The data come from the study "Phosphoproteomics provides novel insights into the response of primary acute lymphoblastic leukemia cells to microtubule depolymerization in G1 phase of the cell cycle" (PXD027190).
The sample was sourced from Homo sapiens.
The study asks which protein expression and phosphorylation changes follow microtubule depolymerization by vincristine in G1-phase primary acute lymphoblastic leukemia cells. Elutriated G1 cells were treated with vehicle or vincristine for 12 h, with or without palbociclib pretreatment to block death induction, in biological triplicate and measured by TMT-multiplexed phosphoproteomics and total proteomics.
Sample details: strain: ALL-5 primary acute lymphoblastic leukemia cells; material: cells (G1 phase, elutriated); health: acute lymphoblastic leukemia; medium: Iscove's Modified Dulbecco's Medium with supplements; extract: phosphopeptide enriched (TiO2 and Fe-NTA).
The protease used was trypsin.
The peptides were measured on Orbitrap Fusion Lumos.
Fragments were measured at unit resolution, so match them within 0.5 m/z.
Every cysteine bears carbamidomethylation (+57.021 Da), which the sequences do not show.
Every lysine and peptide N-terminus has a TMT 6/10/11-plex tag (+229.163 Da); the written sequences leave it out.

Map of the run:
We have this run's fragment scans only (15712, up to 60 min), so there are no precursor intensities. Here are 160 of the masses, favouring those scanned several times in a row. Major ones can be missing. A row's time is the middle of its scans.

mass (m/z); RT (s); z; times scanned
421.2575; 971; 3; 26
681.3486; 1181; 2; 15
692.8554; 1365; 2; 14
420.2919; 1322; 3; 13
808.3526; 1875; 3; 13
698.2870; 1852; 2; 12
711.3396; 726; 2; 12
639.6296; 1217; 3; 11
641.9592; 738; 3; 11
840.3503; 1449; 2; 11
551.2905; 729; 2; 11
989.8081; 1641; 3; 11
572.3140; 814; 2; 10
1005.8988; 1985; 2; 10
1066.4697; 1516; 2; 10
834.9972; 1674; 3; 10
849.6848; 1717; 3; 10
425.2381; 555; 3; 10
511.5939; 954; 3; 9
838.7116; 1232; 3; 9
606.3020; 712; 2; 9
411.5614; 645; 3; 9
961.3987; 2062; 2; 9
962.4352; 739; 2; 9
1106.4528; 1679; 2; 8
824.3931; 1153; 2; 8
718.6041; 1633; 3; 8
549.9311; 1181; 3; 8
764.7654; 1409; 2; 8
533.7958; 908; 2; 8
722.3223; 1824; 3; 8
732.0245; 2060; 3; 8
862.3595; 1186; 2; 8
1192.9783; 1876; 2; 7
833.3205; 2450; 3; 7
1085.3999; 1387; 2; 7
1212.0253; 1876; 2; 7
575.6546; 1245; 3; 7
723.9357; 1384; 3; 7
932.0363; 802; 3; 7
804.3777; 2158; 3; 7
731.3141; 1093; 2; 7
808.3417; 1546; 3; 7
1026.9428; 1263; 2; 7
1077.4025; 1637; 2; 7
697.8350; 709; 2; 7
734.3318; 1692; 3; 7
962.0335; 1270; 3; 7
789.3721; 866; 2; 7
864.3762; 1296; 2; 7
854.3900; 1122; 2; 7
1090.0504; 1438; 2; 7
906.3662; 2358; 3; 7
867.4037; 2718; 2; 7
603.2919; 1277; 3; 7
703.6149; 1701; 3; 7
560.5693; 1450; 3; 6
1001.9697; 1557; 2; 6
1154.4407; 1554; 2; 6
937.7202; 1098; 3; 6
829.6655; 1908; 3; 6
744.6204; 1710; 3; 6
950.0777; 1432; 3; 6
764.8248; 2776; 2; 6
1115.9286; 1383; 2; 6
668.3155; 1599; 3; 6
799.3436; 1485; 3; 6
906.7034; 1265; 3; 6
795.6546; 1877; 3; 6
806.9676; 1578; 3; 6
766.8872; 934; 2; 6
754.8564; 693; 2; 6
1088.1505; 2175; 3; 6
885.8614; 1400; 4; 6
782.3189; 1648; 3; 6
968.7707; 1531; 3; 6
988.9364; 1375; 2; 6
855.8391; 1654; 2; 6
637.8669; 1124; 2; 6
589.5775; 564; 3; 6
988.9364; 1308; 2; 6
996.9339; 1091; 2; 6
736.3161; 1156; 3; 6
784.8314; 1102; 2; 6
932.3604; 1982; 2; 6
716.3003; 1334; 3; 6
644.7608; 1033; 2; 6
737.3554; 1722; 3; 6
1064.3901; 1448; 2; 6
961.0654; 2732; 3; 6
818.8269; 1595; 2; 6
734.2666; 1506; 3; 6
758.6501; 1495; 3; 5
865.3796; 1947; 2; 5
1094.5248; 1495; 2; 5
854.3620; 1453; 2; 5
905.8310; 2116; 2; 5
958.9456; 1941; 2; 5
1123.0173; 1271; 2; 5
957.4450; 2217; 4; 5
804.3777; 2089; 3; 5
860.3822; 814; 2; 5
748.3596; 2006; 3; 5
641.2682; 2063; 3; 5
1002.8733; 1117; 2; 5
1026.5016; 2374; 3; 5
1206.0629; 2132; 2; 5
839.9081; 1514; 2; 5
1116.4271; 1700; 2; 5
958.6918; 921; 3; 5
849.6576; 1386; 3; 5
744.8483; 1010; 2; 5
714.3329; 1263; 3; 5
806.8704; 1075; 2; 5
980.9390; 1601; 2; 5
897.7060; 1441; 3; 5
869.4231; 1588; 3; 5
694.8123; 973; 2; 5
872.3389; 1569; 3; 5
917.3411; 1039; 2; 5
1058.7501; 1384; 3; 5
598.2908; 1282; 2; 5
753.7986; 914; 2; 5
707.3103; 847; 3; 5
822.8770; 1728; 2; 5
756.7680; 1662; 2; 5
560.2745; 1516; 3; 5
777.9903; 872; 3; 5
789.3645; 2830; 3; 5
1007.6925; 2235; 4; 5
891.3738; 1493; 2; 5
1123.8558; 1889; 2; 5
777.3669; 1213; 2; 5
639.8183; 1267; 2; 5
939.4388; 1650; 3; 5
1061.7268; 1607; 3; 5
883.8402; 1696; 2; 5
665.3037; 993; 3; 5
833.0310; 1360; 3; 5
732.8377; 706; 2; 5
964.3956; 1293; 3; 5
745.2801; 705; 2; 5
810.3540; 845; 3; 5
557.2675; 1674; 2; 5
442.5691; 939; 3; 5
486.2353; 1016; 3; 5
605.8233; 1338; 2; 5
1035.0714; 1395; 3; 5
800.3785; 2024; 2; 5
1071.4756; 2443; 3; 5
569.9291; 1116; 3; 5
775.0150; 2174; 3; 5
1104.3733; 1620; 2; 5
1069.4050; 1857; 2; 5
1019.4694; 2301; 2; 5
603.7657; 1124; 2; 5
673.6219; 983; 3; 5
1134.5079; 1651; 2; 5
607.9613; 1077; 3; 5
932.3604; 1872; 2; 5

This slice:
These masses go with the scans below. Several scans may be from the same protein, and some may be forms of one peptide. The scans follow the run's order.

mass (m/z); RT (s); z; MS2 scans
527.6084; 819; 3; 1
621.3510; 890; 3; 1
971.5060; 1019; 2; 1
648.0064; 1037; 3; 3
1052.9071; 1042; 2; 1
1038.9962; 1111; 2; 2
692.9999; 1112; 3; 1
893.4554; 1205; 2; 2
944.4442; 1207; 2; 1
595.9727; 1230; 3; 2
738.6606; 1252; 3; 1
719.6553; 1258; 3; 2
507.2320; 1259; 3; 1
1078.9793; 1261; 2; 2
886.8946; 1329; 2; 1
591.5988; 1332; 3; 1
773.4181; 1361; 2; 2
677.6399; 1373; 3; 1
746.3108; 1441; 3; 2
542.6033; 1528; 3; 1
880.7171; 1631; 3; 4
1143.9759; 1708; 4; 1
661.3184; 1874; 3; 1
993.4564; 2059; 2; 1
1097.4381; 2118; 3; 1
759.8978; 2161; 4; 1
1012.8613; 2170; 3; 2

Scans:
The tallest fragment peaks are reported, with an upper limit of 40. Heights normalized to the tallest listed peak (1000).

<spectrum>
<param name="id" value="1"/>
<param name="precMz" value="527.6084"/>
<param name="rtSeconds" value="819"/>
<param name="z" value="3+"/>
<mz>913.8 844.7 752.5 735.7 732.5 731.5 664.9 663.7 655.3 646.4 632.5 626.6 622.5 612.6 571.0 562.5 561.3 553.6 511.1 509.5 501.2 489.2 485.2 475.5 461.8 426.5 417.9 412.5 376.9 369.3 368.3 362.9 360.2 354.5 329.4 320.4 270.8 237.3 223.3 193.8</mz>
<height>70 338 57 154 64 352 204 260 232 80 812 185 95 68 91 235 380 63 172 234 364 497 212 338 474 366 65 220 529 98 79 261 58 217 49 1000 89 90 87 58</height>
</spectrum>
Candidate: RSPS(ph)IVASNQGR
Estimated confidence: about even, 55%
Other candidates: RS(ph)PSIVASNQGR, about even, 45%
The site of the modification is ambiguous.
From: Actin filament-associated protein 1-like 1 (AFAP1L1, Q8TED9)
Assigned peaks, taking the likeliest candidate: y3 +QGR 360.2; y5 +SN 561.3; y6 +A 632.5; y7 +V 731.5; y8 +I 844.7; b1++ +R 193.8; b2++ +S 237.3; b4++ +PS(ph) 369.3; b6++ +IV 475.5; b7++ +A 511.1; y9-H3PO4 913.8; b4-H3PO4++ 320.4; b5-H3PO4 752.5; b5-H3PO4++ 376.9; b7-H3PO4++ 461.8; b10-H3PO4++ 626.6; b11-H3PO4++ 655.3; y7 isotope 732.5

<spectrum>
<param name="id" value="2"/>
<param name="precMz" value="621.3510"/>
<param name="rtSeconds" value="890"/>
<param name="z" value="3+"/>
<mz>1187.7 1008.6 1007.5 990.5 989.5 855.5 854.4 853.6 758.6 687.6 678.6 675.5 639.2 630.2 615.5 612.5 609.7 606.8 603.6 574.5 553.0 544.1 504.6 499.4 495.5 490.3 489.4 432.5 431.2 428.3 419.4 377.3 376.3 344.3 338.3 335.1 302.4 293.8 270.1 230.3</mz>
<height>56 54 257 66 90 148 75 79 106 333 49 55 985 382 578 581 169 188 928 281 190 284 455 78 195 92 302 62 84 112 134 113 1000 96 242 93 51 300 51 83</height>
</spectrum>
Candidate: RSSDTSGSPATPLK
Estimated confidence: almost certain, 99%
From: Amyloid beta A4 precursor protein-binding family B member 1-interacting protein (APBB1IP, Q7Z5R6)
Assigned peaks: y1 +K 376.3; y2 +L 489.4; y3++ +P 293.8; y4++ +T 344.3; y5 +A 758.6; y6 +P 855.5; y6++ 428.3; y10 1187.7; b4 675.5; b4++ 338.3; b6++ +TS 432.5; b8 +GS 1007.5; b8++ 504.6; b9++ +P 553.0; b11++ +AT 639.2; b8-H2O 989.5; b8-H2O++ 495.5; y9++ or b9-H2O++ 544.1; y4 or b12++ 687.6; precursor-H2O+++ 615.5; y1 isotope 377.3; y2 isotope 490.3; b8 isotope 1008.6

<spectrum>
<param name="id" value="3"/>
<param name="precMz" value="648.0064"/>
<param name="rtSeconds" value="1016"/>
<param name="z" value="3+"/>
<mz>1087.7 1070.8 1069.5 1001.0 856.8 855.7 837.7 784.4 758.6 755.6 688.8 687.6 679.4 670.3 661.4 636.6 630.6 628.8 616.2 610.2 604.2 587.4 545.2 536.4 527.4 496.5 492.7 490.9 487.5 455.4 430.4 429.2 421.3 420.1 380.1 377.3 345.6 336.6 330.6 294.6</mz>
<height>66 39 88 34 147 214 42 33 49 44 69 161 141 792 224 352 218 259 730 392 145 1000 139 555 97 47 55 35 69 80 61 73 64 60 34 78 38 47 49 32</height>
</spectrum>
Relative to scan 2, this peptide measures about 79.97 Da heavier. Recurring here: that scan's y5 and y6. Shifted by that mass: scan 2's b8 to 1087.7.
Candidate: RSSDTSGS(ph)PATPLK
Estimated confidence: more likely than not, 65%
Other candidates: RSSDTS(ph)GSPATPLK, less likely, 10%; RS(ph)SDTSGSPATPLK, less likely, 10%
The site of the modification is ambiguous.
From: Amyloid beta A4 precursor protein-binding family B member 1-interacting protein (APBB1IP, Q7Z5R6), if the peptide is right
Assigned peaks, taking the likeliest candidate: y4 687.6; y5 +A 758.6; y6 +P 855.7; b8 1087.7; b10++ +PA 628.8; y6-H2O 837.7; b2-H2O 455.4; b8-H2O 1069.5; y4 isotope 688.8; y6 isotope 856.8

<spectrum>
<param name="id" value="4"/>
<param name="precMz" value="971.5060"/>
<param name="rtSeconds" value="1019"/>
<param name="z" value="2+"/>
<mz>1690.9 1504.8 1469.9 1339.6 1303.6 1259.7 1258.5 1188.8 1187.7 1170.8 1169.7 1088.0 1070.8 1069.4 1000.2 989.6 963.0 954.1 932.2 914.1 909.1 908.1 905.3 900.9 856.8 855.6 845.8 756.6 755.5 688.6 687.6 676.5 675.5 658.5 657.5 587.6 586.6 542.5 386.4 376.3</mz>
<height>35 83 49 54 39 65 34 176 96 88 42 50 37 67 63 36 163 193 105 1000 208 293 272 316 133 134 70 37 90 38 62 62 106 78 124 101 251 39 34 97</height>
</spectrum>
Candidate: RSSDTSGS(ph)PATPLK
Estimated confidence: less likely, 30%
Other candidates: RS(ph)SDTSGSPATPLK, less likely, 25%; RSSDTS(ph)GSPATPLK, less likely, 20%; RSS(ph)DTSGSPATPLK, less likely, 15%
The site of the modification is ambiguous.
From: Amyloid beta A4 precursor protein-binding family B member 1-interacting protein (APBB1IP, Q7Z5R6)
Assigned peaks, taking the likeliest candidate: y1 +K 376.3; y3 +PL 586.6; y4 +T 687.6; y6 +PA 855.6; y12 1469.9; b1 +R 386.4; b4 +SSD 675.5; y10-H3PO4 1169.7; b3-H2O 542.5; b4-H2O 657.5; b8-H3PO4 989.6; b8-H2O 1069.4; b11-H3PO4 1258.5; b11-NH3 1339.6; y3 isotope 587.6

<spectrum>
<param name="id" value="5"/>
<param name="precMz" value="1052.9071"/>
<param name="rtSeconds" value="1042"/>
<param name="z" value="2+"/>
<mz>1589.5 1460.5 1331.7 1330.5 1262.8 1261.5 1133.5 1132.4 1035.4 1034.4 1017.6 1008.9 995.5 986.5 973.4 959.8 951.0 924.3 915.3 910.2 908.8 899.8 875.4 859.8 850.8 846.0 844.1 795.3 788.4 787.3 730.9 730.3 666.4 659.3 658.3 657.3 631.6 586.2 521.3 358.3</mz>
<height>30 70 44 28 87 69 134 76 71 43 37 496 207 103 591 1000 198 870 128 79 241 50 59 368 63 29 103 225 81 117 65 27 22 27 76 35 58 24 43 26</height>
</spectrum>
Candidate: QYHESEEES(ph)EEEEAA
Estimated confidence: more likely than not, 80%
Other candidates: QYHES(ph)EEESEEEEAA, less likely, 15%
The site of the modification is ambiguous.
From: Probable RNA-binding protein EIF1AD (EIF1AD, Q8N9N8)
Assigned peaks, taking the likeliest candidate: y7 844.1; y8 +E 973.4; b1 +Q 358.3; b2 +Y 521.3; b3 +H 658.3; b4 +E 787.3; b7 +SEE 1132.4; b8 +E 1261.5; b12++ 908.8; y8-H3PO4 875.4; y10-H3PO4 1133.5; b6-NH3 986.5; b9-H3PO4 1330.5; b10-H3PO4++ 730.3; b12-H3PO4++ 859.8; b13-H3PO4++ 924.3; b14-H3PO4++ 959.8

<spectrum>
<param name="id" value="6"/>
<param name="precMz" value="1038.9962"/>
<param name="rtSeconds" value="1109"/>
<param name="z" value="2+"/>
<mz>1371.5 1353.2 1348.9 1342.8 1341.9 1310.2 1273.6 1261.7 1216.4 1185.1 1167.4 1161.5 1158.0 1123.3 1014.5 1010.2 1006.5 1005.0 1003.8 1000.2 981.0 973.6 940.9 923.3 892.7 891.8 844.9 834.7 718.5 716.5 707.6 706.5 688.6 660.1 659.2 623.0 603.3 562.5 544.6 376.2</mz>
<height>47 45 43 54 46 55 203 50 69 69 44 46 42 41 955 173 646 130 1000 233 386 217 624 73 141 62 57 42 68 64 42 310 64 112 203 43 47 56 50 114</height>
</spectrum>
Candidate: TGNESGSNLS(ph)DSGSVK
Estimated confidence: about even, 55%
Other candidates: TGNESGS(ph)NLSDSGSVK, less likely, 30%
The site of the modification is ambiguous.
From: CAP-Gly domain-containing linker protein 2 (CLIP2, Q9UDT6)
Assigned peaks, taking the likeliest candidate: y1 +K 376.2; y3 +SV 562.5; y5 +SG 706.5; b5 718.5; b11 1371.5; y3-H2O 544.6; y5-H2O 688.6; y8-H3PO4 1003.8; y11-H3PO4 1261.7; y11-H2O 1341.9; y11-NH3 1342.8; y12-H3PO4 1348.9; b11-H3PO4 1273.6; a4 603.3; y5 isotope 707.6

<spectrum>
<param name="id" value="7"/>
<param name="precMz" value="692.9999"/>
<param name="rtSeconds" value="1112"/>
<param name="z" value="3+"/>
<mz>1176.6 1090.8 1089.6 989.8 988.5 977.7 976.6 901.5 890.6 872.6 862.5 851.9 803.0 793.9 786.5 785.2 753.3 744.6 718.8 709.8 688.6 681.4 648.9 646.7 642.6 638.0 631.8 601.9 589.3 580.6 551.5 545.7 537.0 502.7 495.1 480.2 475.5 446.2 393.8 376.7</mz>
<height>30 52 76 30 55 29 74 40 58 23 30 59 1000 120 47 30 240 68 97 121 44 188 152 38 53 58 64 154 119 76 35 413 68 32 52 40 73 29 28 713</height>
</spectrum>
Candidate: TGNESGSNLSDSGS(ph)VK
Estimated confidence: highly likely, 85%
Other candidates: TGNESGSNLSDS(ph)GSVK, less likely, 15%
The site of the modification is ambiguous.
From: CAP-Gly domain-containing linker protein 2 (CLIP2, Q9UDT6)
Assigned peaks, taking the likeliest candidate: y1 +K 376.7; y2 +V 475.5; y3 +S(ph) 642.6; y5 +SG 786.5; y7 +SD 988.5; y7++ 495.1; y8++ +L 551.5; b7 862.5; b8 +N 976.6; b9 +L 1089.6; b9++ 545.7; b10 +S 1176.6; b10++ 589.3; b11++ +D 646.7; y5-H3PO4 688.6; y7-H3PO4 890.6; y7-H3PO4++ 446.2; b14-H3PO4++ 753.3; b13++ or b5 718.8; b8 isotope 977.7

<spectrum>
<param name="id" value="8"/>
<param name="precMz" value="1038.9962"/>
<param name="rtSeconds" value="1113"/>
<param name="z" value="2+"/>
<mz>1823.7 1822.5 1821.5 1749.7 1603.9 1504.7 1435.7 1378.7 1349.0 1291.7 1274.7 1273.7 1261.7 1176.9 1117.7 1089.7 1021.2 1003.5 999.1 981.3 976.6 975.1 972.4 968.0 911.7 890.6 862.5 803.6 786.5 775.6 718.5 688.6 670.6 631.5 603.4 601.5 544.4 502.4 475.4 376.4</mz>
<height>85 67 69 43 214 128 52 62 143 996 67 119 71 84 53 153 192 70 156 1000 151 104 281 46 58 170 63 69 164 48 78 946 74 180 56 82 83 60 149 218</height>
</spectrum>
The same neutral mass as scan 7, in a different charge state and at about the same time. Shared peaks include scan 7's b7, b8, b9, b10, y1, y2 and y5.
Candidate: TGNESGSNLSDSGS(ph)VK
Estimated confidence: almost certain, 98%
From: CAP-Gly domain-containing linker protein 2 (CLIP2, Q9UDT6)
Assigned peaks: y1 +K 376.4; y2 +V 475.4; y5 +SGS(ph) 786.5; b3 +TGN 502.4; b4 +E 631.5; b5 +S 718.5; b6 +G 775.6; b7 +S 862.5; b8 +N 976.6; b9 +L 1089.7; b10 +S 1176.9; b11 +D 1291.7; b12 +S 1378.7; b13 +G 1435.7; y3-H3PO4 544.4; y4-H3PO4 601.5; y5-H3PO4 688.6; y6-H3PO4 803.6; y7-H3PO4 890.6; y9-H3PO4 1117.7; y11-H3PO4 1261.7; y12-H3PO4 1349.0; b11-H2O 1273.7; b14-H3PO4 1504.7; b15-H3PO4 1603.9; a4 603.4

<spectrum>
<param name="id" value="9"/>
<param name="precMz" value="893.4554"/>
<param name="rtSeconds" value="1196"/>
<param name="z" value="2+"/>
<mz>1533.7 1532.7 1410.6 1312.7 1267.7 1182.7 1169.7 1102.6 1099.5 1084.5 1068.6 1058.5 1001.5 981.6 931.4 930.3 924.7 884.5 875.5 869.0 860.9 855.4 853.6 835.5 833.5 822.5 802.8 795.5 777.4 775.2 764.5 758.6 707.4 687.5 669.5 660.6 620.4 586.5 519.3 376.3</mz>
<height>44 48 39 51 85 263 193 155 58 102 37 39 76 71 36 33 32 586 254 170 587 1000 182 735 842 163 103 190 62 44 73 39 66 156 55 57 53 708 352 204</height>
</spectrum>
Compared with scan 2, this peptide measures about 76.13 Da lighter. The peaks in common include that scan's y5 and y6. Moved by the same mass: that scan's b8 to 931.4 (b7 here).
Candidate: SSDTSGS(ph)PATPLK
Estimated confidence: almost certain, 99%
From: Amyloid beta A4 precursor protein-binding family B member 1-interacting protein (APBB1IP, Q7Z5R6)
Assigned peaks: y3 +PLK 586.5; y4 +T 687.5; y5 +A 758.6; y6 +P 855.4; y10 1267.7; b3 +SSD 519.3; b4 +T 620.4; b5 +S 707.4; b6 +G 764.5; b7 +S(ph) 931.4; b9 +PA 1099.5; b12 +TPL 1410.6; y4-H2O 669.5; y7-H3PO4 924.7; y8-H3PO4 981.6; y9-H3PO4 1068.6; y10-H3PO4 1169.7; b7-H3PO4 833.5; b9-H3PO4 1001.5; b10-H3PO4 1102.6; b12-H3PO4 1312.7; y1 or a2 376.3; precursor-H2O++ 884.5

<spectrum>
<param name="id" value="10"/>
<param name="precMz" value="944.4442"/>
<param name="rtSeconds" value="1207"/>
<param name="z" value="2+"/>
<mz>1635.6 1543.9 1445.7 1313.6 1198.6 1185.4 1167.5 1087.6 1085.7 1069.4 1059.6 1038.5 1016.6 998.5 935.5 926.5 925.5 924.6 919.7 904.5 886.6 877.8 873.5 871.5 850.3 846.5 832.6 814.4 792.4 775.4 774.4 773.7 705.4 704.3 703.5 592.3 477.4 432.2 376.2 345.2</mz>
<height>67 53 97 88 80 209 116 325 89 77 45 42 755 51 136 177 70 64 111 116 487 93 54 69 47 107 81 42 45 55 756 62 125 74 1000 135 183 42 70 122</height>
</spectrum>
Candidate: DSCIS(ph)PSEPETK
Estimated confidence: highly likely, 95%
From: E3 ubiquitin-protein ligase DTX3L (DTX3L, Q8TDB6)
Assigned peaks: y1 +K 376.2; y2 +T 477.4; y4 +PE 703.5; y5 +E 832.6; y6 +S 919.7; y7 +P 1016.6; y11 1543.9; b1 +D 345.2; b2 +S 432.2; b3 +C 592.3; b4 +I 705.4; b8 1185.4; y5-H2O 814.4; y7-H2O 998.5; y8-H3PO4 1085.7; y9-H3PO4 1198.6; y11-H3PO4 1445.7; b5-H3PO4 774.4; b6-H3PO4 871.5; b7-H2O 1038.5; b8-H3PO4 1087.6; b8-H2O 1167.5; b10-H3PO4 1313.6; precursor-H2O++ 935.5; y4 isotope 704.3; b5-H3PO4 isotope 775.4

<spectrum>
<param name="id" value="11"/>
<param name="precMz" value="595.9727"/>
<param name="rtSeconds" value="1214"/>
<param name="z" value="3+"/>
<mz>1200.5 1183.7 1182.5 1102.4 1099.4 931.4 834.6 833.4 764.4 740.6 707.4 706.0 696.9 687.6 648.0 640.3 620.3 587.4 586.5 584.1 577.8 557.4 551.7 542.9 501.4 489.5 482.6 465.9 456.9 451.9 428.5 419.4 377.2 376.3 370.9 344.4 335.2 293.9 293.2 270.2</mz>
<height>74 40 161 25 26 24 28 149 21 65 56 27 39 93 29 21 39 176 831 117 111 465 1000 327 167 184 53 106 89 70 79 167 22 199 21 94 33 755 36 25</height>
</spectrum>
Same neutral mass as scan 9, at another charge and at about the same time. Recurring here: scan 9's b4, b5, b6, b7, b9, y3 and y4.
Candidate: SSDTSGS(ph)PATPLK
Estimated confidence: almost certain, 98%
From: Amyloid beta A4 precursor protein-binding family B member 1-interacting protein (APBB1IP, Q7Z5R6)
Assigned peaks: y1 +K 376.3; y2 +L 489.5; y3 +P 586.5; y3++ 293.9; y4 +T 687.6; y4++ 344.4; y6++ +PA 428.5; y9++ +SGS(ph) 584.1; b4 620.3; b5 +S 707.4; b6 +G 764.4; b7 +S(ph) 931.4; b9 +PA 1099.4; b10 +T 1200.5; b12++ +PL 706.0; y5-H2O 740.6; y6-H2O++ 419.4; b7-H3PO4 833.4; b8-H3PO4++ 465.9; b10-H2O 1182.5; b10-H3PO4++ 551.7; b11-H2O++ 640.3; b12-H2O++ 696.9; b9-H3PO4++ or b3-H2O 501.4; y1 isotope 377.2; y3 isotope 587.4; b7-H3PO4 isotope 834.6; b10-H2O isotope 1183.7

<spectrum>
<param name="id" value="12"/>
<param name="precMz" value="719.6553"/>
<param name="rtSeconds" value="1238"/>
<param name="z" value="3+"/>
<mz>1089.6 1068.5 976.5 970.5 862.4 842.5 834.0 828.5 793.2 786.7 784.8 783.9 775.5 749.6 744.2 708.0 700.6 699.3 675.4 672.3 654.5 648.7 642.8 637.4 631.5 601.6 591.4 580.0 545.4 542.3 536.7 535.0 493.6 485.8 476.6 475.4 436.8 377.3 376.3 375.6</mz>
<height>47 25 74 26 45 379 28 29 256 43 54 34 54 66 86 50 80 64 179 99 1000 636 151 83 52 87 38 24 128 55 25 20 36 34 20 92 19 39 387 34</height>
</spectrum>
Relative to scan 7, the neutral mass is about 79.97 Da heavier. Recurring here: scan 7's b7, b8, b9, b9++, y1 and y2. Shifted by that mass, divided by the ion's charge: that scan's y7 to 1068.5, y8++ to 591.4.
Candidate: TGNESGSNLS(ph)DSGS(ph)VK
Estimated confidence: more likely than not, 75%
Other candidates: TGNESGSNLS(ph)DS(ph)GSVK, less likely, 20%
The site of the modification is ambiguous.
From: CAP-Gly domain-containing linker protein 2 (CLIP2, Q9UDT6)
Assigned peaks, taking the likeliest candidate: y1 +K 376.3; y2 +V 475.4; y4 +GS(ph) 699.3; y7 +S(ph)DS 1068.5; y8++ +L 591.4; y9++ +N 648.7; y13++ 828.5; b4 631.5; b6 +SG 775.5; b7 +S 862.4; b8 +N 976.5; b9 +L 1089.6; b9++ 545.4; y4-H3PO4 601.6; y7-H3PO4 970.5; y7-H3PO4++ 485.8; y8-H3PO4++ 542.3; y10-H3PO4++ 642.8; b10-H3PO4++ 580.0; b11-H3PO4++ 637.4; b14-H3PO4++ 793.2; y1 isotope 377.3

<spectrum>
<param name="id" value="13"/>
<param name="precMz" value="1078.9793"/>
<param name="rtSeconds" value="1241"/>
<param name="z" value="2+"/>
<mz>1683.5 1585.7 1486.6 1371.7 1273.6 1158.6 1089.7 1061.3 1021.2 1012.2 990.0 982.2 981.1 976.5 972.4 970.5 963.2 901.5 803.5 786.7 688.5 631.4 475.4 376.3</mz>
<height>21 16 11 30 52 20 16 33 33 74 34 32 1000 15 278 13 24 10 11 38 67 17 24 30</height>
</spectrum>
Candidate: TGNESGSNLS(ph)DSGS(ph)VK
Estimated confidence: about even, 50%
Other candidates: TGNESGSNLS(ph)DS(ph)GSVK, about even, 40%
The site of the modification is ambiguous.
From: CAP-Gly domain-containing linker protein 2 (CLIP2, Q9UDT6)
Assigned peaks, taking the likeliest candidate: y1 +K 376.3; y2 +V 475.4; y6 901.5; b4 631.4; b8 976.5; b11 +LS(ph)D 1371.7; y5-H3PO4 688.5; y6-H3PO4 803.5; y7-H3PO4 970.5; b10-H3PO4 1158.6; b11-H3PO4 1273.6

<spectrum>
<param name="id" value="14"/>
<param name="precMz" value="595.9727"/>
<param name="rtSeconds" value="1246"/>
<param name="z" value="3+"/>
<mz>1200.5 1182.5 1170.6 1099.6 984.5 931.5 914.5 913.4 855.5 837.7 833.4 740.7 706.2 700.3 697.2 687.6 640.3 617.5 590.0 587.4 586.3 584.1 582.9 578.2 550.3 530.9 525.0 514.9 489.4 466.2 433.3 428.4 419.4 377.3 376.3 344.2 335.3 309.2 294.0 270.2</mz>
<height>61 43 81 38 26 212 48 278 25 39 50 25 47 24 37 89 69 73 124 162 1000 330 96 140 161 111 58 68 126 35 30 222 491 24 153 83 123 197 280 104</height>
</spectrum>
Candidate: SS(ph)DTSGSPATPLK
Estimated confidence: about even, 40%
Other candidates: S(ph)SDTSGSPATPLK, less likely, 20%; SSDTS(ph)GSPATPLK, less likely, 20%; SSDT(ph)SGSPATPLK, less likely, 15%
The site of the modification is ambiguous.
From: Amyloid beta A4 precursor protein-binding family B member 1-interacting protein (APBB1IP, Q7Z5R6)
Assigned peaks, taking the likeliest candidate: y1 +K 376.3; y2 +L 489.4; y3 +P 586.3; y3++ 294.0; y4 +T 687.6; y4++ 344.2; y6 +PA 855.5; y6++ 428.4; b4 700.3; b7 +SGS 931.5; b8++ +P 514.9; b9 +A 1099.6; b9++ 550.3; b10 +T 1200.5; y5-H2O 740.7; y6-H2O++ 419.4; b7-H3PO4 833.4; b7-H2O 913.4; b10-H2O 1182.5; b11-H2O++ 640.3; precursor-H2O+++ 590.0; y1 isotope 377.3; y3 isotope 587.4; b7-H2O isotope 914.5

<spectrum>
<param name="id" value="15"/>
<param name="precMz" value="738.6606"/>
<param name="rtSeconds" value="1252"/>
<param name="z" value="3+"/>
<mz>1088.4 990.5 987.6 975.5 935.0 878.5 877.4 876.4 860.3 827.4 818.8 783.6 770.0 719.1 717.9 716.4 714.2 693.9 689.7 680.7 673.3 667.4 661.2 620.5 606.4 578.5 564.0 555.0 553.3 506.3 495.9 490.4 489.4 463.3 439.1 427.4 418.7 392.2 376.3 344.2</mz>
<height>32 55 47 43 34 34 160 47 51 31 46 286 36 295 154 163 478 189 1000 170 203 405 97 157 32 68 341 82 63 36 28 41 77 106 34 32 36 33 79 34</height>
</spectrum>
Candidate: EGHETPMDIDS(ph)DDSK
Estimated confidence: almost certain, 99%
From: E3 ubiquitin-protein ligase DTX3L (DTX3L, Q8TDB6)
Assigned peaks: y1 +K 376.3; y2 +S 463.3; y3 +D 578.5; y5 +S(ph)D 860.3; y6 +D 975.5; y7 +I 1088.4; y10++ +PMD 716.4; b5 783.6; b5++ 392.2; b7++ +PM 506.3; b8++ +D 564.0; b9++ +I 620.5; b12++ +DS(ph)D 818.8; b13++ +D 876.4; y6-H3PO4 877.4; y7-H3PO4 990.5; y7-H3PO4++ 495.9; y11-H3PO4++ 717.9; b8-H2O++ 555.0; b12-H3PO4++ 770.0; b13-H3PO4++ 827.4; y10-H3PO4++ or y9++ 667.4; y6-H3PO4 isotope 878.5

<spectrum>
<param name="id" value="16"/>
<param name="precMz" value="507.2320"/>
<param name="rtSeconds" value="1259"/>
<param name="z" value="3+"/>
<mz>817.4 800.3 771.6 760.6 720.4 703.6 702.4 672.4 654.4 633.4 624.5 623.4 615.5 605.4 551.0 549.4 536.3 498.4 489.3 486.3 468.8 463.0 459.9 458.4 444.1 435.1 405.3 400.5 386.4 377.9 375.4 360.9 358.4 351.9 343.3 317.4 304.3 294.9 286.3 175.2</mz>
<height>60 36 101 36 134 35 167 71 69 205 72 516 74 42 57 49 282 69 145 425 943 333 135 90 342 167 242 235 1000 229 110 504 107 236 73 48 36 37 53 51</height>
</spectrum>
Candidate: QQFS(ph)PSMTER
Estimated confidence: highly likely, 90%
Other candidates: QQFSPS(ph)MTER, less likely, 5%
The site of the modification is ambiguous.
From: E3 ubiquitin-protein ligase DTX3L (DTX3L, Q8TDB6)
Assigned peaks, taking the likeliest candidate: y1 +R 175.2; y2 +E 304.3; y3 +T 405.3; y4 +M 536.3; y5 +S 623.4; y6 +P 720.4; y6++ 360.9; b1 +Q 358.4; b2 +Q 486.3; b3 +F 633.4; b4 +S(ph) 800.3; y8-H3PO4++ 468.8; b3-H2O 615.5; b4-H3PO4 702.4; b5-H3PO4++ 400.5; b7-H2O++ 549.4; a2 458.4; y6-H2O++ or b4-H3PO4++ 351.9; y7++ or b6-H3PO4++ 444.1; b4-H3PO4 isotope 703.6

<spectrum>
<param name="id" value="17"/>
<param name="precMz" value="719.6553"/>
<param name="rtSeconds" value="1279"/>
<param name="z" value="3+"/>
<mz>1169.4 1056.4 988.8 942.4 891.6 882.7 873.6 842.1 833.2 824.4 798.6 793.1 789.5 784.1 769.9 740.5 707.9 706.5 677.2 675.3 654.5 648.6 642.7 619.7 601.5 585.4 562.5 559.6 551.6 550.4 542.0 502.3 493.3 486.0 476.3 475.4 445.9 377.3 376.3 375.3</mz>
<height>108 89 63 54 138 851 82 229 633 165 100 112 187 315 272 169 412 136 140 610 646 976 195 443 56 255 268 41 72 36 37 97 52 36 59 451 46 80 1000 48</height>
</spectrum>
Against scan 7, this peptide measures about 79.97 Da heavier. Recurring here: that scan's y1, y2 and y8++. Moved by the same mass, divided by the ion's charge: scan 7's b7 to 942.4, b8 to 1056.4, b9 to 1169.4, b9++ to 585.4.
Candidate: TGNES(ph)GSNLS(ph)DSGSVK
Estimated confidence: more likely than not, 70%
Other candidates: TGNESGS(ph)NLS(ph)DSGSVK, less likely, 25%; T(ph)GNESGSNLS(ph)DSGSVK, less likely, 5%
The site of the modification is ambiguous.
From: CAP-Gly domain-containing linker protein 2 (CLIP2, Q9UDT6)
Assigned peaks, taking the likeliest candidate: y1 +K 376.3; y2 +V 475.4; y3 +S 562.5; y4 +G 619.7; y5 +S 706.5; y8++ +LS(ph)D 551.6; b3 +TGN 502.3; b7 942.4; b8 +N 1056.4; b9 +L 1169.4; b9++ 585.4; b12++ +S(ph)DS 769.9; b14++ +GS 842.1; b15++ +V 891.6; y4-H2O 601.5; y7-H3PO4++ 445.9; y9-H3PO4++ 559.6; b11-H3PO4++ 677.2; b13-H2O++ 789.5; b14-H3PO4++ 793.1; b14-H2O++ 833.2; b15-H2O++ 882.7; b13++ or b5 798.6; y1 isotope 377.3; y2 isotope 476.3

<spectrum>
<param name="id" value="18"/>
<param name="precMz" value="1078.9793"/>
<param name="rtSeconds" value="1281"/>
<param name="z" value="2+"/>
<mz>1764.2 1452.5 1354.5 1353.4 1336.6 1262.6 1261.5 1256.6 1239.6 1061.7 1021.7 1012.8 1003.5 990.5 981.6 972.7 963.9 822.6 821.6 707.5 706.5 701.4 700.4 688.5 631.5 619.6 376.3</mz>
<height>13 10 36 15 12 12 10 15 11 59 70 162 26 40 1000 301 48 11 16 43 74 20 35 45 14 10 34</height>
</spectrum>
Candidate: TGNES(ph)GS(ph)NLSDSGSVK
Estimated confidence: about even, 55%
Other candidates: TGNES(ph)GSNLS(ph)DSGSVK, less likely, 20%; TGNESGS(ph)NLS(ph)DSGSVK, less likely, 10%
The site of the modification is ambiguous.
From: CAP-Gly domain-containing linker protein 2 (CLIP2, Q9UDT6)
Assigned peaks, taking the likeliest candidate: y1 +K 376.3; y4 +GSV 619.6; y5 +S 706.5; y6 +D 821.6; y8 +LS 1021.7; b10 1336.6; y5-H2O 688.5; y8-H2O 1003.5; b5-H3PO4 700.4; b5-H3PO4 isotope 701.4; y5 isotope 707.5; y6 isotope 822.6

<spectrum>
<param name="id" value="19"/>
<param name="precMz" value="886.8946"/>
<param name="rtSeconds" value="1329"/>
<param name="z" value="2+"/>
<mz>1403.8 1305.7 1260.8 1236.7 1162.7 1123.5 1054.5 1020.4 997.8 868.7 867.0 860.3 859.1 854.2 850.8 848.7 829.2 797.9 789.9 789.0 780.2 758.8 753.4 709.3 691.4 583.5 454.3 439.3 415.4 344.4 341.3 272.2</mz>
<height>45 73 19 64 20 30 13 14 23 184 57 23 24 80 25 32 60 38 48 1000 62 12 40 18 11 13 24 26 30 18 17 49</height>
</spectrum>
Candidate: NAPAAVDEGS(ph)IS(ph)PR
Estimated confidence: almost certain, 99%
From: DNA excision repair protein ERCC-5 (ERCC5, P28715)
Assigned peaks: y2 +PR 272.2; y3 +S(ph) 439.3; b1 +N 344.4; b2 +A 415.4; b4 +PA 583.5; b7 +AVD 868.7; b8 +E 997.8; y3-H3PO4 341.3; y4-H3PO4 454.3; y12-H3PO4 1260.8; b11-H3PO4 1236.7; b12-H3PO4 1403.8

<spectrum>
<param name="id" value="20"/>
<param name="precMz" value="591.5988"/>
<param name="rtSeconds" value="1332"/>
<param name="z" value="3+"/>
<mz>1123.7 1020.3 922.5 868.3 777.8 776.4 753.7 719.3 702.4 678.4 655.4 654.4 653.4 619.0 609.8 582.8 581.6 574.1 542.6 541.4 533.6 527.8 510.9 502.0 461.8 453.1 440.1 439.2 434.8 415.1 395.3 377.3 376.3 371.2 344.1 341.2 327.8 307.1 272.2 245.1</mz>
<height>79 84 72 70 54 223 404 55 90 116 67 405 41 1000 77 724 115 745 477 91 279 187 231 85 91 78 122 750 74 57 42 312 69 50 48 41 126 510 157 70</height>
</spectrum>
The same neutral mass as scan 19, at another charge and at about the same time. Recurring here: that scan's b2, y2 and y3.
Candidate: NAPAAVDEGS(ph)IS(ph)PR
Estimated confidence: almost certain, 99%
From: DNA excision repair protein ERCC-5 (ERCC5, P28715)
Assigned peaks: y2 +PR 272.2; y3 +S(ph) 439.2; y5 +S(ph)I 719.3; y6 +G 776.4; y7++ +E 453.1; y8 +D 1020.3; y8++ 510.9; b2 +NA 415.1; b5 +PAA 654.4; b5++ 327.8; b6 +V 753.7; b6++ 377.3; b7++ +D 434.8; b9++ +EG 527.8; y3-H3PO4 341.2; y6-H3PO4 678.4; y8-H3PO4 922.5; y8-H3PO4++ 461.8; b10-H3PO4 1123.7; b11-H3PO4++ 619.0; b12-H3PO4++ 702.4; y3 isotope 440.1; b5 isotope 655.4

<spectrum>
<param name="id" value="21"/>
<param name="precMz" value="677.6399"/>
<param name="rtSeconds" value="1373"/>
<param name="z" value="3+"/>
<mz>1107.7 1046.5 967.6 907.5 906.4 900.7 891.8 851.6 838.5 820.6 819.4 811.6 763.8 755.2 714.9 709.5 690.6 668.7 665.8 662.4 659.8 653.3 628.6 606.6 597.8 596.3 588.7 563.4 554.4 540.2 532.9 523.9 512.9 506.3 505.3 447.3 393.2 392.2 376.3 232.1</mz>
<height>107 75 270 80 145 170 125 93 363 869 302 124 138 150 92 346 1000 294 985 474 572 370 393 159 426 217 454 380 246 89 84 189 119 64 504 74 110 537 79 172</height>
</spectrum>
Candidate: S(ph)AGALEEGTSEGQLCGR
Estimated confidence: almost certain, 99%
From: Armadillo repeat-containing protein 10 (ARMC10, Q8N2F6)
Assigned peaks: y2 +GR 232.1; y3 +C 392.2; y4 +L 505.3; y6 +GQ 690.6; y7 +E 819.4; y8 +S 906.4; y10++ +GT 532.9; b4 596.3; b5 +L 709.5; b6 +E 838.5; b7 +E 967.6; b8++ +G 512.9; b9++ +T 563.4; b10++ +S 606.6; b13++ +EGQ 763.8; b14++ +L 820.6; b15++ +C 900.7; y10-H2O 1046.5; y10-H2O++ 523.9; b9-H2O++ 554.4; b13-H3PO4++ 714.9; b13-H2O++ 755.2; b14-H2O++ 811.6; b15-H3PO4++ 851.6; y3 isotope 393.2; y4 isotope 506.3; y8 isotope 907.5

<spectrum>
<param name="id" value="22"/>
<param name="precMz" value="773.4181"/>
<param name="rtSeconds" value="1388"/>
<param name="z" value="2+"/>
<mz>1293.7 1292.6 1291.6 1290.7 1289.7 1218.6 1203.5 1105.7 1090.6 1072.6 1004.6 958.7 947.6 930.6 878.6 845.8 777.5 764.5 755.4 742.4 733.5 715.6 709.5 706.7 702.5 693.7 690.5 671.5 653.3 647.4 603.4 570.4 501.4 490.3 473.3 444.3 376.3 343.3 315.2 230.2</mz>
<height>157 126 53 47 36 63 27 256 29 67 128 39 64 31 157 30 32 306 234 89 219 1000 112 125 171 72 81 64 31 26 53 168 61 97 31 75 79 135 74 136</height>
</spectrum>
Candidate: LTGS(ph)TSSLNK
Estimated confidence: highly likely, 95%
From: Exocyst complex component 1 (EXOC1, Q9NV70)
Assigned peaks: y1 +K 376.3; y2 +N 490.3; y3 +L 603.4; y4 +S 690.5; y5 +S 777.5; y6 +T 878.6; y9 +TGS(ph) 1203.5; b1 +L 343.3; b2 +T 444.3; b3 +G 501.4; y7-H3PO4 947.6; y8-H3PO4 1004.6; y9-H3PO4 1105.7; b4-H3PO4 570.4; b5-H3PO4 671.5; b8-H3PO4 958.7; b9-H3PO4 1072.6; a1 315.2; precursor-H2O++ 764.5

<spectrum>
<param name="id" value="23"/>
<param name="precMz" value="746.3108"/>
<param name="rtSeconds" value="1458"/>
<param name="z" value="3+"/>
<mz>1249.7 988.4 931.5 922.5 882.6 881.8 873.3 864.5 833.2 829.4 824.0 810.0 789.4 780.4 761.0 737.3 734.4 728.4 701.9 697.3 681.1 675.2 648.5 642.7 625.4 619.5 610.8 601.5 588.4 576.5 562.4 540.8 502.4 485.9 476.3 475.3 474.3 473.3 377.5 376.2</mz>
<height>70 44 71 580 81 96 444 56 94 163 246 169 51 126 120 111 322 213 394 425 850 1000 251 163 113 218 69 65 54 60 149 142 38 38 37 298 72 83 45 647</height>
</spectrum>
Candidate: TGNES(ph)GS(ph)NLSDS(ph)GSVK
Estimated confidence: less likely, 20%
Other candidates: TGNES(ph)GS(ph)NLS(ph)DSGSVK, less likely, 15%; T(ph)GNES(ph)GSNLSDS(ph)GSVK, less likely, 15%; T(ph)GNESGS(ph)NLSDS(ph)GSVK, less likely, 15%
The site of the modification is ambiguous.
From: CAP-Gly domain-containing linker protein 2 (CLIP2, Q9UDT6), if the peptide is right
Assigned peaks, taking the likeliest candidate: y1 +K 376.2; y2 +V 475.3; y3 +S 562.4; y4 +G 619.5; y7 +SDS(ph) 988.4; b9++ 625.4; b12++ +SDS(ph) 810.0; b14++ +GS 881.8; b15++ +V 931.5; y4-H2O 601.5; y10-H3PO4++ 642.7; b5-H2O 780.4; b9-H3PO4++ 576.5; b12-H3PO4++ 761.0; b13-H3PO4++ 789.4; b13-H2O++ 829.4; b14-H3PO4++ 833.2; b15-H2O++ 922.5; y2 isotope 476.3

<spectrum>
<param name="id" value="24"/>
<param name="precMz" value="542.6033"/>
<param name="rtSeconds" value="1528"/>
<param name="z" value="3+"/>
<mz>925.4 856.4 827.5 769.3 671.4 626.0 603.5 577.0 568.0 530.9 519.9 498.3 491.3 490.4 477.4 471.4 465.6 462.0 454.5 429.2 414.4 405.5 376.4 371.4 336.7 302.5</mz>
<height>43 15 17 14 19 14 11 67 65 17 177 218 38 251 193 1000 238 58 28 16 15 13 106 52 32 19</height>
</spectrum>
Candidate: LTGS(ph)TSS(ph)LNK
Estimated confidence: about even, 50%
Other candidates: LT(ph)GSTSS(ph)LNK, less likely, 30%; LTGST(ph)SS(ph)LNK, less likely, 5%
The site of the modification is ambiguous.
From: Exocyst complex component 1 (EXOC1, Q9NV70)
Assigned peaks, taking the likeliest candidate: y2 +NK 490.4; b6 856.4; b5-H3PO4 671.4; b7-H3PO4 925.4; b8-H3PO4++ 519.9; b9-H3PO4++ 577.0; y1 or b5-H2O++ 376.4; y2 isotope 491.3

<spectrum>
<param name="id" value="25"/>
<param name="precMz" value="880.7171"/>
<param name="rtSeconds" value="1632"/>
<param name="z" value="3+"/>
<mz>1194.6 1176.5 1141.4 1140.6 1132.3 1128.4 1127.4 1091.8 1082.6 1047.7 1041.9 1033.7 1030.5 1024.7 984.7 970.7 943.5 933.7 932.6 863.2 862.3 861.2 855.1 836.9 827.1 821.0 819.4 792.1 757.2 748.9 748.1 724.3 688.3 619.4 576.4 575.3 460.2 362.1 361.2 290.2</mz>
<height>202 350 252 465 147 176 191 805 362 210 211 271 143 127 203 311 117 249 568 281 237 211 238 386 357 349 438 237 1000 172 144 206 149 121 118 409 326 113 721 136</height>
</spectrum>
Candidate: SQSSSLLDM(ox)GNM(ox)SAS(ph)DLDVADR
Estimated confidence: highly likely, 85%
Other candidates: SQSSSLLDM(ox)GNM(ox)S(ph)ASDLDVADR, less likely, 10%
The site of the modification is ambiguous.
From: Exocyst complex component 1 (EXOC1, Q9NV70)
Assigned peaks, taking the likeliest candidate: y2 +DR 290.2; y3 +A 361.2; y4 +V 460.2; y5 +D 575.3; y15++ 855.1; b4 619.4; b6 +SL 819.4; b7 +L 932.6; b8 +D 1047.7; b9 +M(ox) 1194.6; b12++ +GNM(ox) 757.2; b17++ 1033.7; b19++ +DV 1140.6; y9-H3PO4 943.5; y10-H3PO4 1030.5; b12-H2O++ 748.1; b14-H2O++ 827.1; b17-H3PO4++ 984.7; b17-H2O++ 1024.7; b18-H3PO4++ 1041.9; b19-H3PO4++ 1091.8; b20-H3PO4++ 1127.4; y6 or b5-H2O 688.3; y3 isotope 362.1; y5 isotope 576.4; b7 isotope 933.7

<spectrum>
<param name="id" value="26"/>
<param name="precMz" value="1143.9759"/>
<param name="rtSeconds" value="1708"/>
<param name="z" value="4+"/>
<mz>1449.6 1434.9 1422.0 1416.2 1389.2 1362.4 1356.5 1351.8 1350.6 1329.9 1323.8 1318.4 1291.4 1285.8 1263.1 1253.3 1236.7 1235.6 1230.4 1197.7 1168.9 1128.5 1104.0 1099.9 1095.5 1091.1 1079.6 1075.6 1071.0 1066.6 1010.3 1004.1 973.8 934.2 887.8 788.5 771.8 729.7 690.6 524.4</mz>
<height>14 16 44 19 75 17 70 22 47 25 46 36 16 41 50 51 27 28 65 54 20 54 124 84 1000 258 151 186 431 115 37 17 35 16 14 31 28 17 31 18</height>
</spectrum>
Candidate: VSALEEDM(ox)DDVES(ph)S(ph)EEEEEEDEKLERVPS(ph)PDHR
Estimated confidence: more likely than not, 65%
From: Pre-mRNA-splicing factor 38A (PRPF38A, Q8NAV1), if the peptide is right
Assigned peaks: y6 788.5; y10 1285.8; b5 729.7; b7 +ED 973.8; b9 +M(ox)D 1235.6; y6-H3PO4 690.6; b9 isotope 1236.7

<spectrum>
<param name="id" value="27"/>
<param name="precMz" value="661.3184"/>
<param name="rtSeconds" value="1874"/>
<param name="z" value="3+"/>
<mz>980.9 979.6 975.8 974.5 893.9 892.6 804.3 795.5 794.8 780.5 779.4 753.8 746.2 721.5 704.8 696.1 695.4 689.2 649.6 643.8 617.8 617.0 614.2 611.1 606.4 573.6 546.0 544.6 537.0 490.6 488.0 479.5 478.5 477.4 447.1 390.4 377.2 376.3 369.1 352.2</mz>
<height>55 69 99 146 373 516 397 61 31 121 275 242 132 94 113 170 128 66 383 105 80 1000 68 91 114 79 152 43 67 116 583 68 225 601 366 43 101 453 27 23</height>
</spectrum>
Candidate: FDSSLLSS(ph)DDETK
Estimated confidence: highly likely, 90%
Other candidates: FDSSLLS(ph)SDDETK, less likely, 10%
The site of the modification is ambiguous.
From: DNA excision repair protein ERCC-5 (ERCC5, P28715)
Assigned peaks, taking the likeliest candidate: y1 +K 376.3; y2 +T 477.4; y3 +E 606.4; y4 +D 721.5; y7++ +SS(ph)D 546.0; y11++ 746.2; b5 779.4; b6 +L 892.6; b6++ 447.1; b7 +S 979.6; b7++ 490.6; b11++ 753.8; b12++ +T 804.3; b11-H3PO4++ 704.8; y2 isotope 478.5; b5 isotope 780.5

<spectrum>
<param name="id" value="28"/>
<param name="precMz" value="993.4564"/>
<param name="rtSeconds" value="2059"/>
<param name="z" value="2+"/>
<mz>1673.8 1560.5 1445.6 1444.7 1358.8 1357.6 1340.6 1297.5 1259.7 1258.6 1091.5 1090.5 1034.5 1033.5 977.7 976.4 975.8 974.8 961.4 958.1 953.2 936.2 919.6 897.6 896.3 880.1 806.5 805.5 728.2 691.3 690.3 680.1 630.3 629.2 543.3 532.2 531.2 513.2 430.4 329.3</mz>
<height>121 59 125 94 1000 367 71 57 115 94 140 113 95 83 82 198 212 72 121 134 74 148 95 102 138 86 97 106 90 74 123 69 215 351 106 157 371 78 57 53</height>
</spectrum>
Candidate: EALFDGGGGGPAVSDLS(ph)Q
Estimated confidence: almost certain, 98%
From: Protein cramped-like (CRAMP1, Q96RY5)
Assigned peaks: y5 629.2; y6 +V 728.2; y8 +PA 896.3; y9 +G 953.2; b2 +EA 430.4; b3 +L 543.3; b4 +F 690.3; b5 +D 805.5; b8 +GGG 976.4; b9 +G 1033.5; b10 +G 1090.5; b12 +PA 1258.6; b13 +V 1357.6; b14 +S 1444.7; y3-H3PO4 329.3; y5-H3PO4 531.2; b13-NH3 1340.6; y5-H3PO4 isotope 532.2

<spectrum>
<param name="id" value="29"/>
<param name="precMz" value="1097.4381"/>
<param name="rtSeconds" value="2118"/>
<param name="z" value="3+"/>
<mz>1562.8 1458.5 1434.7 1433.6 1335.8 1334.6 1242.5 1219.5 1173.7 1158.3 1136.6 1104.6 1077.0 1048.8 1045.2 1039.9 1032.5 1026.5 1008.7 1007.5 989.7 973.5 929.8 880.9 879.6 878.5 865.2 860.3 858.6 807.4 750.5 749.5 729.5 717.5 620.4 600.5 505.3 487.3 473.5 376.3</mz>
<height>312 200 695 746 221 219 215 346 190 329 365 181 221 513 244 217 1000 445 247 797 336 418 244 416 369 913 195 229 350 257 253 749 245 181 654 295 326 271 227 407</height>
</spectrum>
Candidate: VSALEEDMDDVES(ph)S(ph)EEEEEEDEK
Estimated confidence: almost certain, 99%
From: Pre-mRNA-splicing factor 38A (PRPF38A, Q8NAV1)
Assigned peaks: y1 +K 376.3; y2 +E 505.3; y3 +D 620.4; y4 +E 749.5; y5 +E 878.5; y6 +E 1007.5; y7 +E 1136.6; b4 600.5; b5 +E 729.5; b6 +E 858.6; b7 +D 973.5; b8 +M 1104.6; b9 +D 1219.5; b10 +D 1334.6; b11 +V 1433.6; b11++ 717.5; b12 +E 1562.8; b22++ 1458.5; y15-H3PO4++ 1045.2; b18-H3PO4++ 1158.3; b3 or y2-H2O 487.3; y11++ or b13++ 865.2; y12++ or y13-H3PO4++ 929.8; y4 isotope 750.5; y5 isotope 879.6; y6 isotope 1008.7; b11 isotope 1434.7

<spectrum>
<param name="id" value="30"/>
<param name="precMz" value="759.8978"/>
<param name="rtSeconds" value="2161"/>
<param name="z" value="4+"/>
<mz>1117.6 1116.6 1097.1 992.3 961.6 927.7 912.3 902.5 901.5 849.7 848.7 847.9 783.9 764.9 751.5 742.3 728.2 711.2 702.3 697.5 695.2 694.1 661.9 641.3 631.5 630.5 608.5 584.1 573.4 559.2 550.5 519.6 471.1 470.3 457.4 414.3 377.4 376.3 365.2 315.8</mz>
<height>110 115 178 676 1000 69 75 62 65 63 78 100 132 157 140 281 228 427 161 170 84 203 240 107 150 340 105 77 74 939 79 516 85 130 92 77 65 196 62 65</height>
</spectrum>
Candidate: NIPSIFNTPEPTTTQEPLVGS(ph)QK
Estimated confidence: almost certain, 99%
From: HMG box transcription factor BBX (BBX, Q8WY36)
Assigned peaks: y1 +K 376.3; y4 +GS(ph)Q 728.2; y5++ +V 414.3; y7++ +PL 519.6; y13++ 847.9; b2 +NI 457.4; b4 +PS 641.3; b6 +IF 901.5; b8 +NT 1116.6; y3-H3PO4 573.4; y4-H3PO4 630.5; y4-H3PO4++ 315.8; y7-H3PO4++ 470.3; b11-H2O++ or y4-NH3 711.2; y1 isotope 377.4; y4-H3PO4 isotope 631.5

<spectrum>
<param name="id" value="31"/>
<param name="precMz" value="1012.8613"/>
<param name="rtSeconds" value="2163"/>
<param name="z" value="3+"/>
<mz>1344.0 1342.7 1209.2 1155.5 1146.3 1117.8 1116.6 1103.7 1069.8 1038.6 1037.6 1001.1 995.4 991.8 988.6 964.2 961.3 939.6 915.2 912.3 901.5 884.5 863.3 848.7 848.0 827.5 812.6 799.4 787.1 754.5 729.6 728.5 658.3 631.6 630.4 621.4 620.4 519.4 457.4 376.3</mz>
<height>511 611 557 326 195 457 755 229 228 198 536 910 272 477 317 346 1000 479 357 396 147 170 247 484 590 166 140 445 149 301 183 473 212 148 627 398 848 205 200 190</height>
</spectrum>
The same neutral mass as scan 30, in a different charge state and at about the same time. The peaks in common include that scan's b2, b6, b8, y1, y4, y7++ and y13++.
Candidate: NIPSIFNTPEPTTTQEPLVGS(ph)QK
Estimated confidence: almost certain, 99%
From: HMG box transcription factor BBX (BBX, Q8WY36)
Assigned peaks: y1 +K 376.3; y4 +GS(ph)Q 728.5; y5 +V 827.5; y7 +PL 1037.6; y7++ 519.4; y12++ 799.4; y13++ +P 848.0; y15++ +PE 961.3; b2 +NI 457.4; b5 +PSI 754.5; b6 +F 901.5; b8 +NT 1116.6; b10 +PE 1342.7; b19++ 1155.5; y4-H3PO4 630.4; y7-H3PO4 939.6; b6-NH3 884.5; b13-H2O++ 812.6; b19-H2O++ 1146.3; b14-H2O++ or y14-H3PO4++ 863.3; y15-H3PO4++ or y14++ 912.3; y4-H3PO4 isotope 631.6; y4 isotope 729.6; y7 isotope 1038.6; b8 isotope 1117.8

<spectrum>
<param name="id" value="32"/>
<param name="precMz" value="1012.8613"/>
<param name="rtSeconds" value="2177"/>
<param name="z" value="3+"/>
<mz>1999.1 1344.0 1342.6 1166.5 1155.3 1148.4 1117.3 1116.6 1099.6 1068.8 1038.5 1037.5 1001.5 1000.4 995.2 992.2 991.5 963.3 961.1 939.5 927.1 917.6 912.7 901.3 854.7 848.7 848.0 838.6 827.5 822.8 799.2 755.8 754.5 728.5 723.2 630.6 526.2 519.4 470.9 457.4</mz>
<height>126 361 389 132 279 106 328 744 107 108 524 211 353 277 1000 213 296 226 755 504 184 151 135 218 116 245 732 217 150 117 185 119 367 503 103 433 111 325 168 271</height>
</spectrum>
The same precursor as scan 31 and at about the same time. Recurring here: scan 31's b10, b19++, y4, y5, y7, y7++, y13++ and y15++.
Candidate: NIPSIFNTPEPTTTQEPLVGS(ph)QK
Estimated confidence: almost certain, 99%
From: HMG box transcription factor BBX (BBX, Q8WY36)
Assigned peaks: y4 728.5; y5 +V 827.5; y6++ +L 470.9; y7 +P 1037.5; y7++ 519.4; y8 +E 1166.5; y13++ 848.0; y14++ +E 912.7; y15++ +P 961.1; y17++ +NT 1068.8; b2 +NI 457.4; b5 +PSI 754.5; b6 +F 901.3; b8 +NT 1116.6; b10 +PE 1342.6; b16++ 1000.4; b19++ +PLV 1155.3; y7-H3PO4 939.5; y8-H2O 1148.4; b8-NH3 1099.6; b15-H2O++ 927.1; b16-H2O++ 991.5; a3 526.2; y13-H3PO4++ or y12++ 799.2

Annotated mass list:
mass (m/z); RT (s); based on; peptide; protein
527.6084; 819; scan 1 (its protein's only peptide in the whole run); RSPS(ph)IVASNQGR (site uncertain); AFAP1L1 (rests on one peptide)
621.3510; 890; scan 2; RSSDTSGSPATPLK; APBB1IP
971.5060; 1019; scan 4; RSSDTSGS(ph)PATPLK (site uncertain); APBB1IP
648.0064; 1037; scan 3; RSSDTSGS(ph)PATPLK (uncertain); APBB1IP, if the peptide is right
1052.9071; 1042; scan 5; QYHESEEES(ph)EEEEAA (site uncertain); EIF1AD
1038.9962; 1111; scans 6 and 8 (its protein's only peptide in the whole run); TGNESGSNLSDSGS(ph)VK; CLIP2 (rests on one peptide)
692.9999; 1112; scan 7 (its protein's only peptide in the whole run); TGNESGSNLSDSGS(ph)VK (site uncertain); CLIP2 (rests on one peptide)
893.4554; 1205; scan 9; SSDTSGS(ph)PATPLK; APBB1IP
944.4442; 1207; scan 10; DSCIS(ph)PSEPETK; DTX3L
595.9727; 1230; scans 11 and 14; SSDTSGS(ph)PATPLK; APBB1IP
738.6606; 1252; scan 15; EGHETPMDIDS(ph)DDSK; DTX3L
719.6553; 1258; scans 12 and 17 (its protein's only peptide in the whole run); TGNESGSNLS(ph)DSGS(ph)VK (site uncertain); CLIP2 (rests on one peptide)
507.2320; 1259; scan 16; QQFS(ph)PSMTER (site uncertain); DTX3L
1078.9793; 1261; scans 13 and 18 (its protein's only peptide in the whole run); TGNES(ph)GS(ph)NLSDSGSVK (site uncertain); CLIP2 (rests on one peptide)
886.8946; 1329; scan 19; NAPAAVDEGS(ph)IS(ph)PR; ERCC5
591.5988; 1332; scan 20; NAPAAVDEGS(ph)IS(ph)PR; ERCC5
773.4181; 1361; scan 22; LTGS(ph)TSSLNK; EXOC1
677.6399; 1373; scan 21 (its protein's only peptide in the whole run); S(ph)AGALEEGTSEGQLCGR; ARMC10 (rests on one peptide)
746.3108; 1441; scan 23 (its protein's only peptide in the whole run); TGNES(ph)GS(ph)NLSDS(ph)GSVK (only a guess); CLIP2, if the peptide is right (rests on one peptide)
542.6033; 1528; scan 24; LTGS(ph)TSS(ph)LNK (site uncertain); EXOC1
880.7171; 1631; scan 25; SQSSSLLDM(ox)GNM(ox)SAS(ph)DLDVADR (site uncertain); EXOC1
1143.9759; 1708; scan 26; VSALEEDM(ox)DDVES(ph)S(ph)EEEEEEDEKLERVPS(ph)PDHR (uncertain); PRPF38A, if the peptide is right
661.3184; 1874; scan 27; FDSSLLSS(ph)DDETK (site uncertain); ERCC5
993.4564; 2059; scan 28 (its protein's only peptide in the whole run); EALFDGGGGGPAVSDLS(ph)Q; CRAMP1 (rests on one peptide)
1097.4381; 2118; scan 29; VSALEEDMDDVES(ph)S(ph)EEEEEEDEK; PRPF38A
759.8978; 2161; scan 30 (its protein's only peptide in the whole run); NIPSIFNTPEPTTTQEPLVGS(ph)QK; BBX (rests on one peptide)
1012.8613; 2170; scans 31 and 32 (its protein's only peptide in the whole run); NIPSIFNTPEPTTTQEPLVGS(ph)QK; BBX (rests on one peptide)

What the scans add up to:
- Scans 2, 4, 9, 11 and 14: 2 peptides of Amyloid beta A4 precursor protein-binding family B member 1-interacting protein (APBB1IP, Q7Z5R6). These scans cover residues 524-537 of its 666 residues. Scan 3 may belong here too.
- Scans 10, 15 and 16: 3 peptides of E3 ubiquitin-protein ligase DTX3L (DTX3L, Q8TDB6). These scans cover residues 199-208, 217-228 and 522-536 of its 740 residues.
- Scans 19, 20 and 27: 2 peptides of DNA excision repair protein ERCC-5 (ERCC5, P28715). These scans cover residues 373-386 and 556-568 of its 1186 residues.
- Scans 22, 24 and 25: 2 peptides of Exocyst complex component 1 (EXOC1, Q9NV70). These scans cover residues 467-476 and 487-508 of its 894 residues.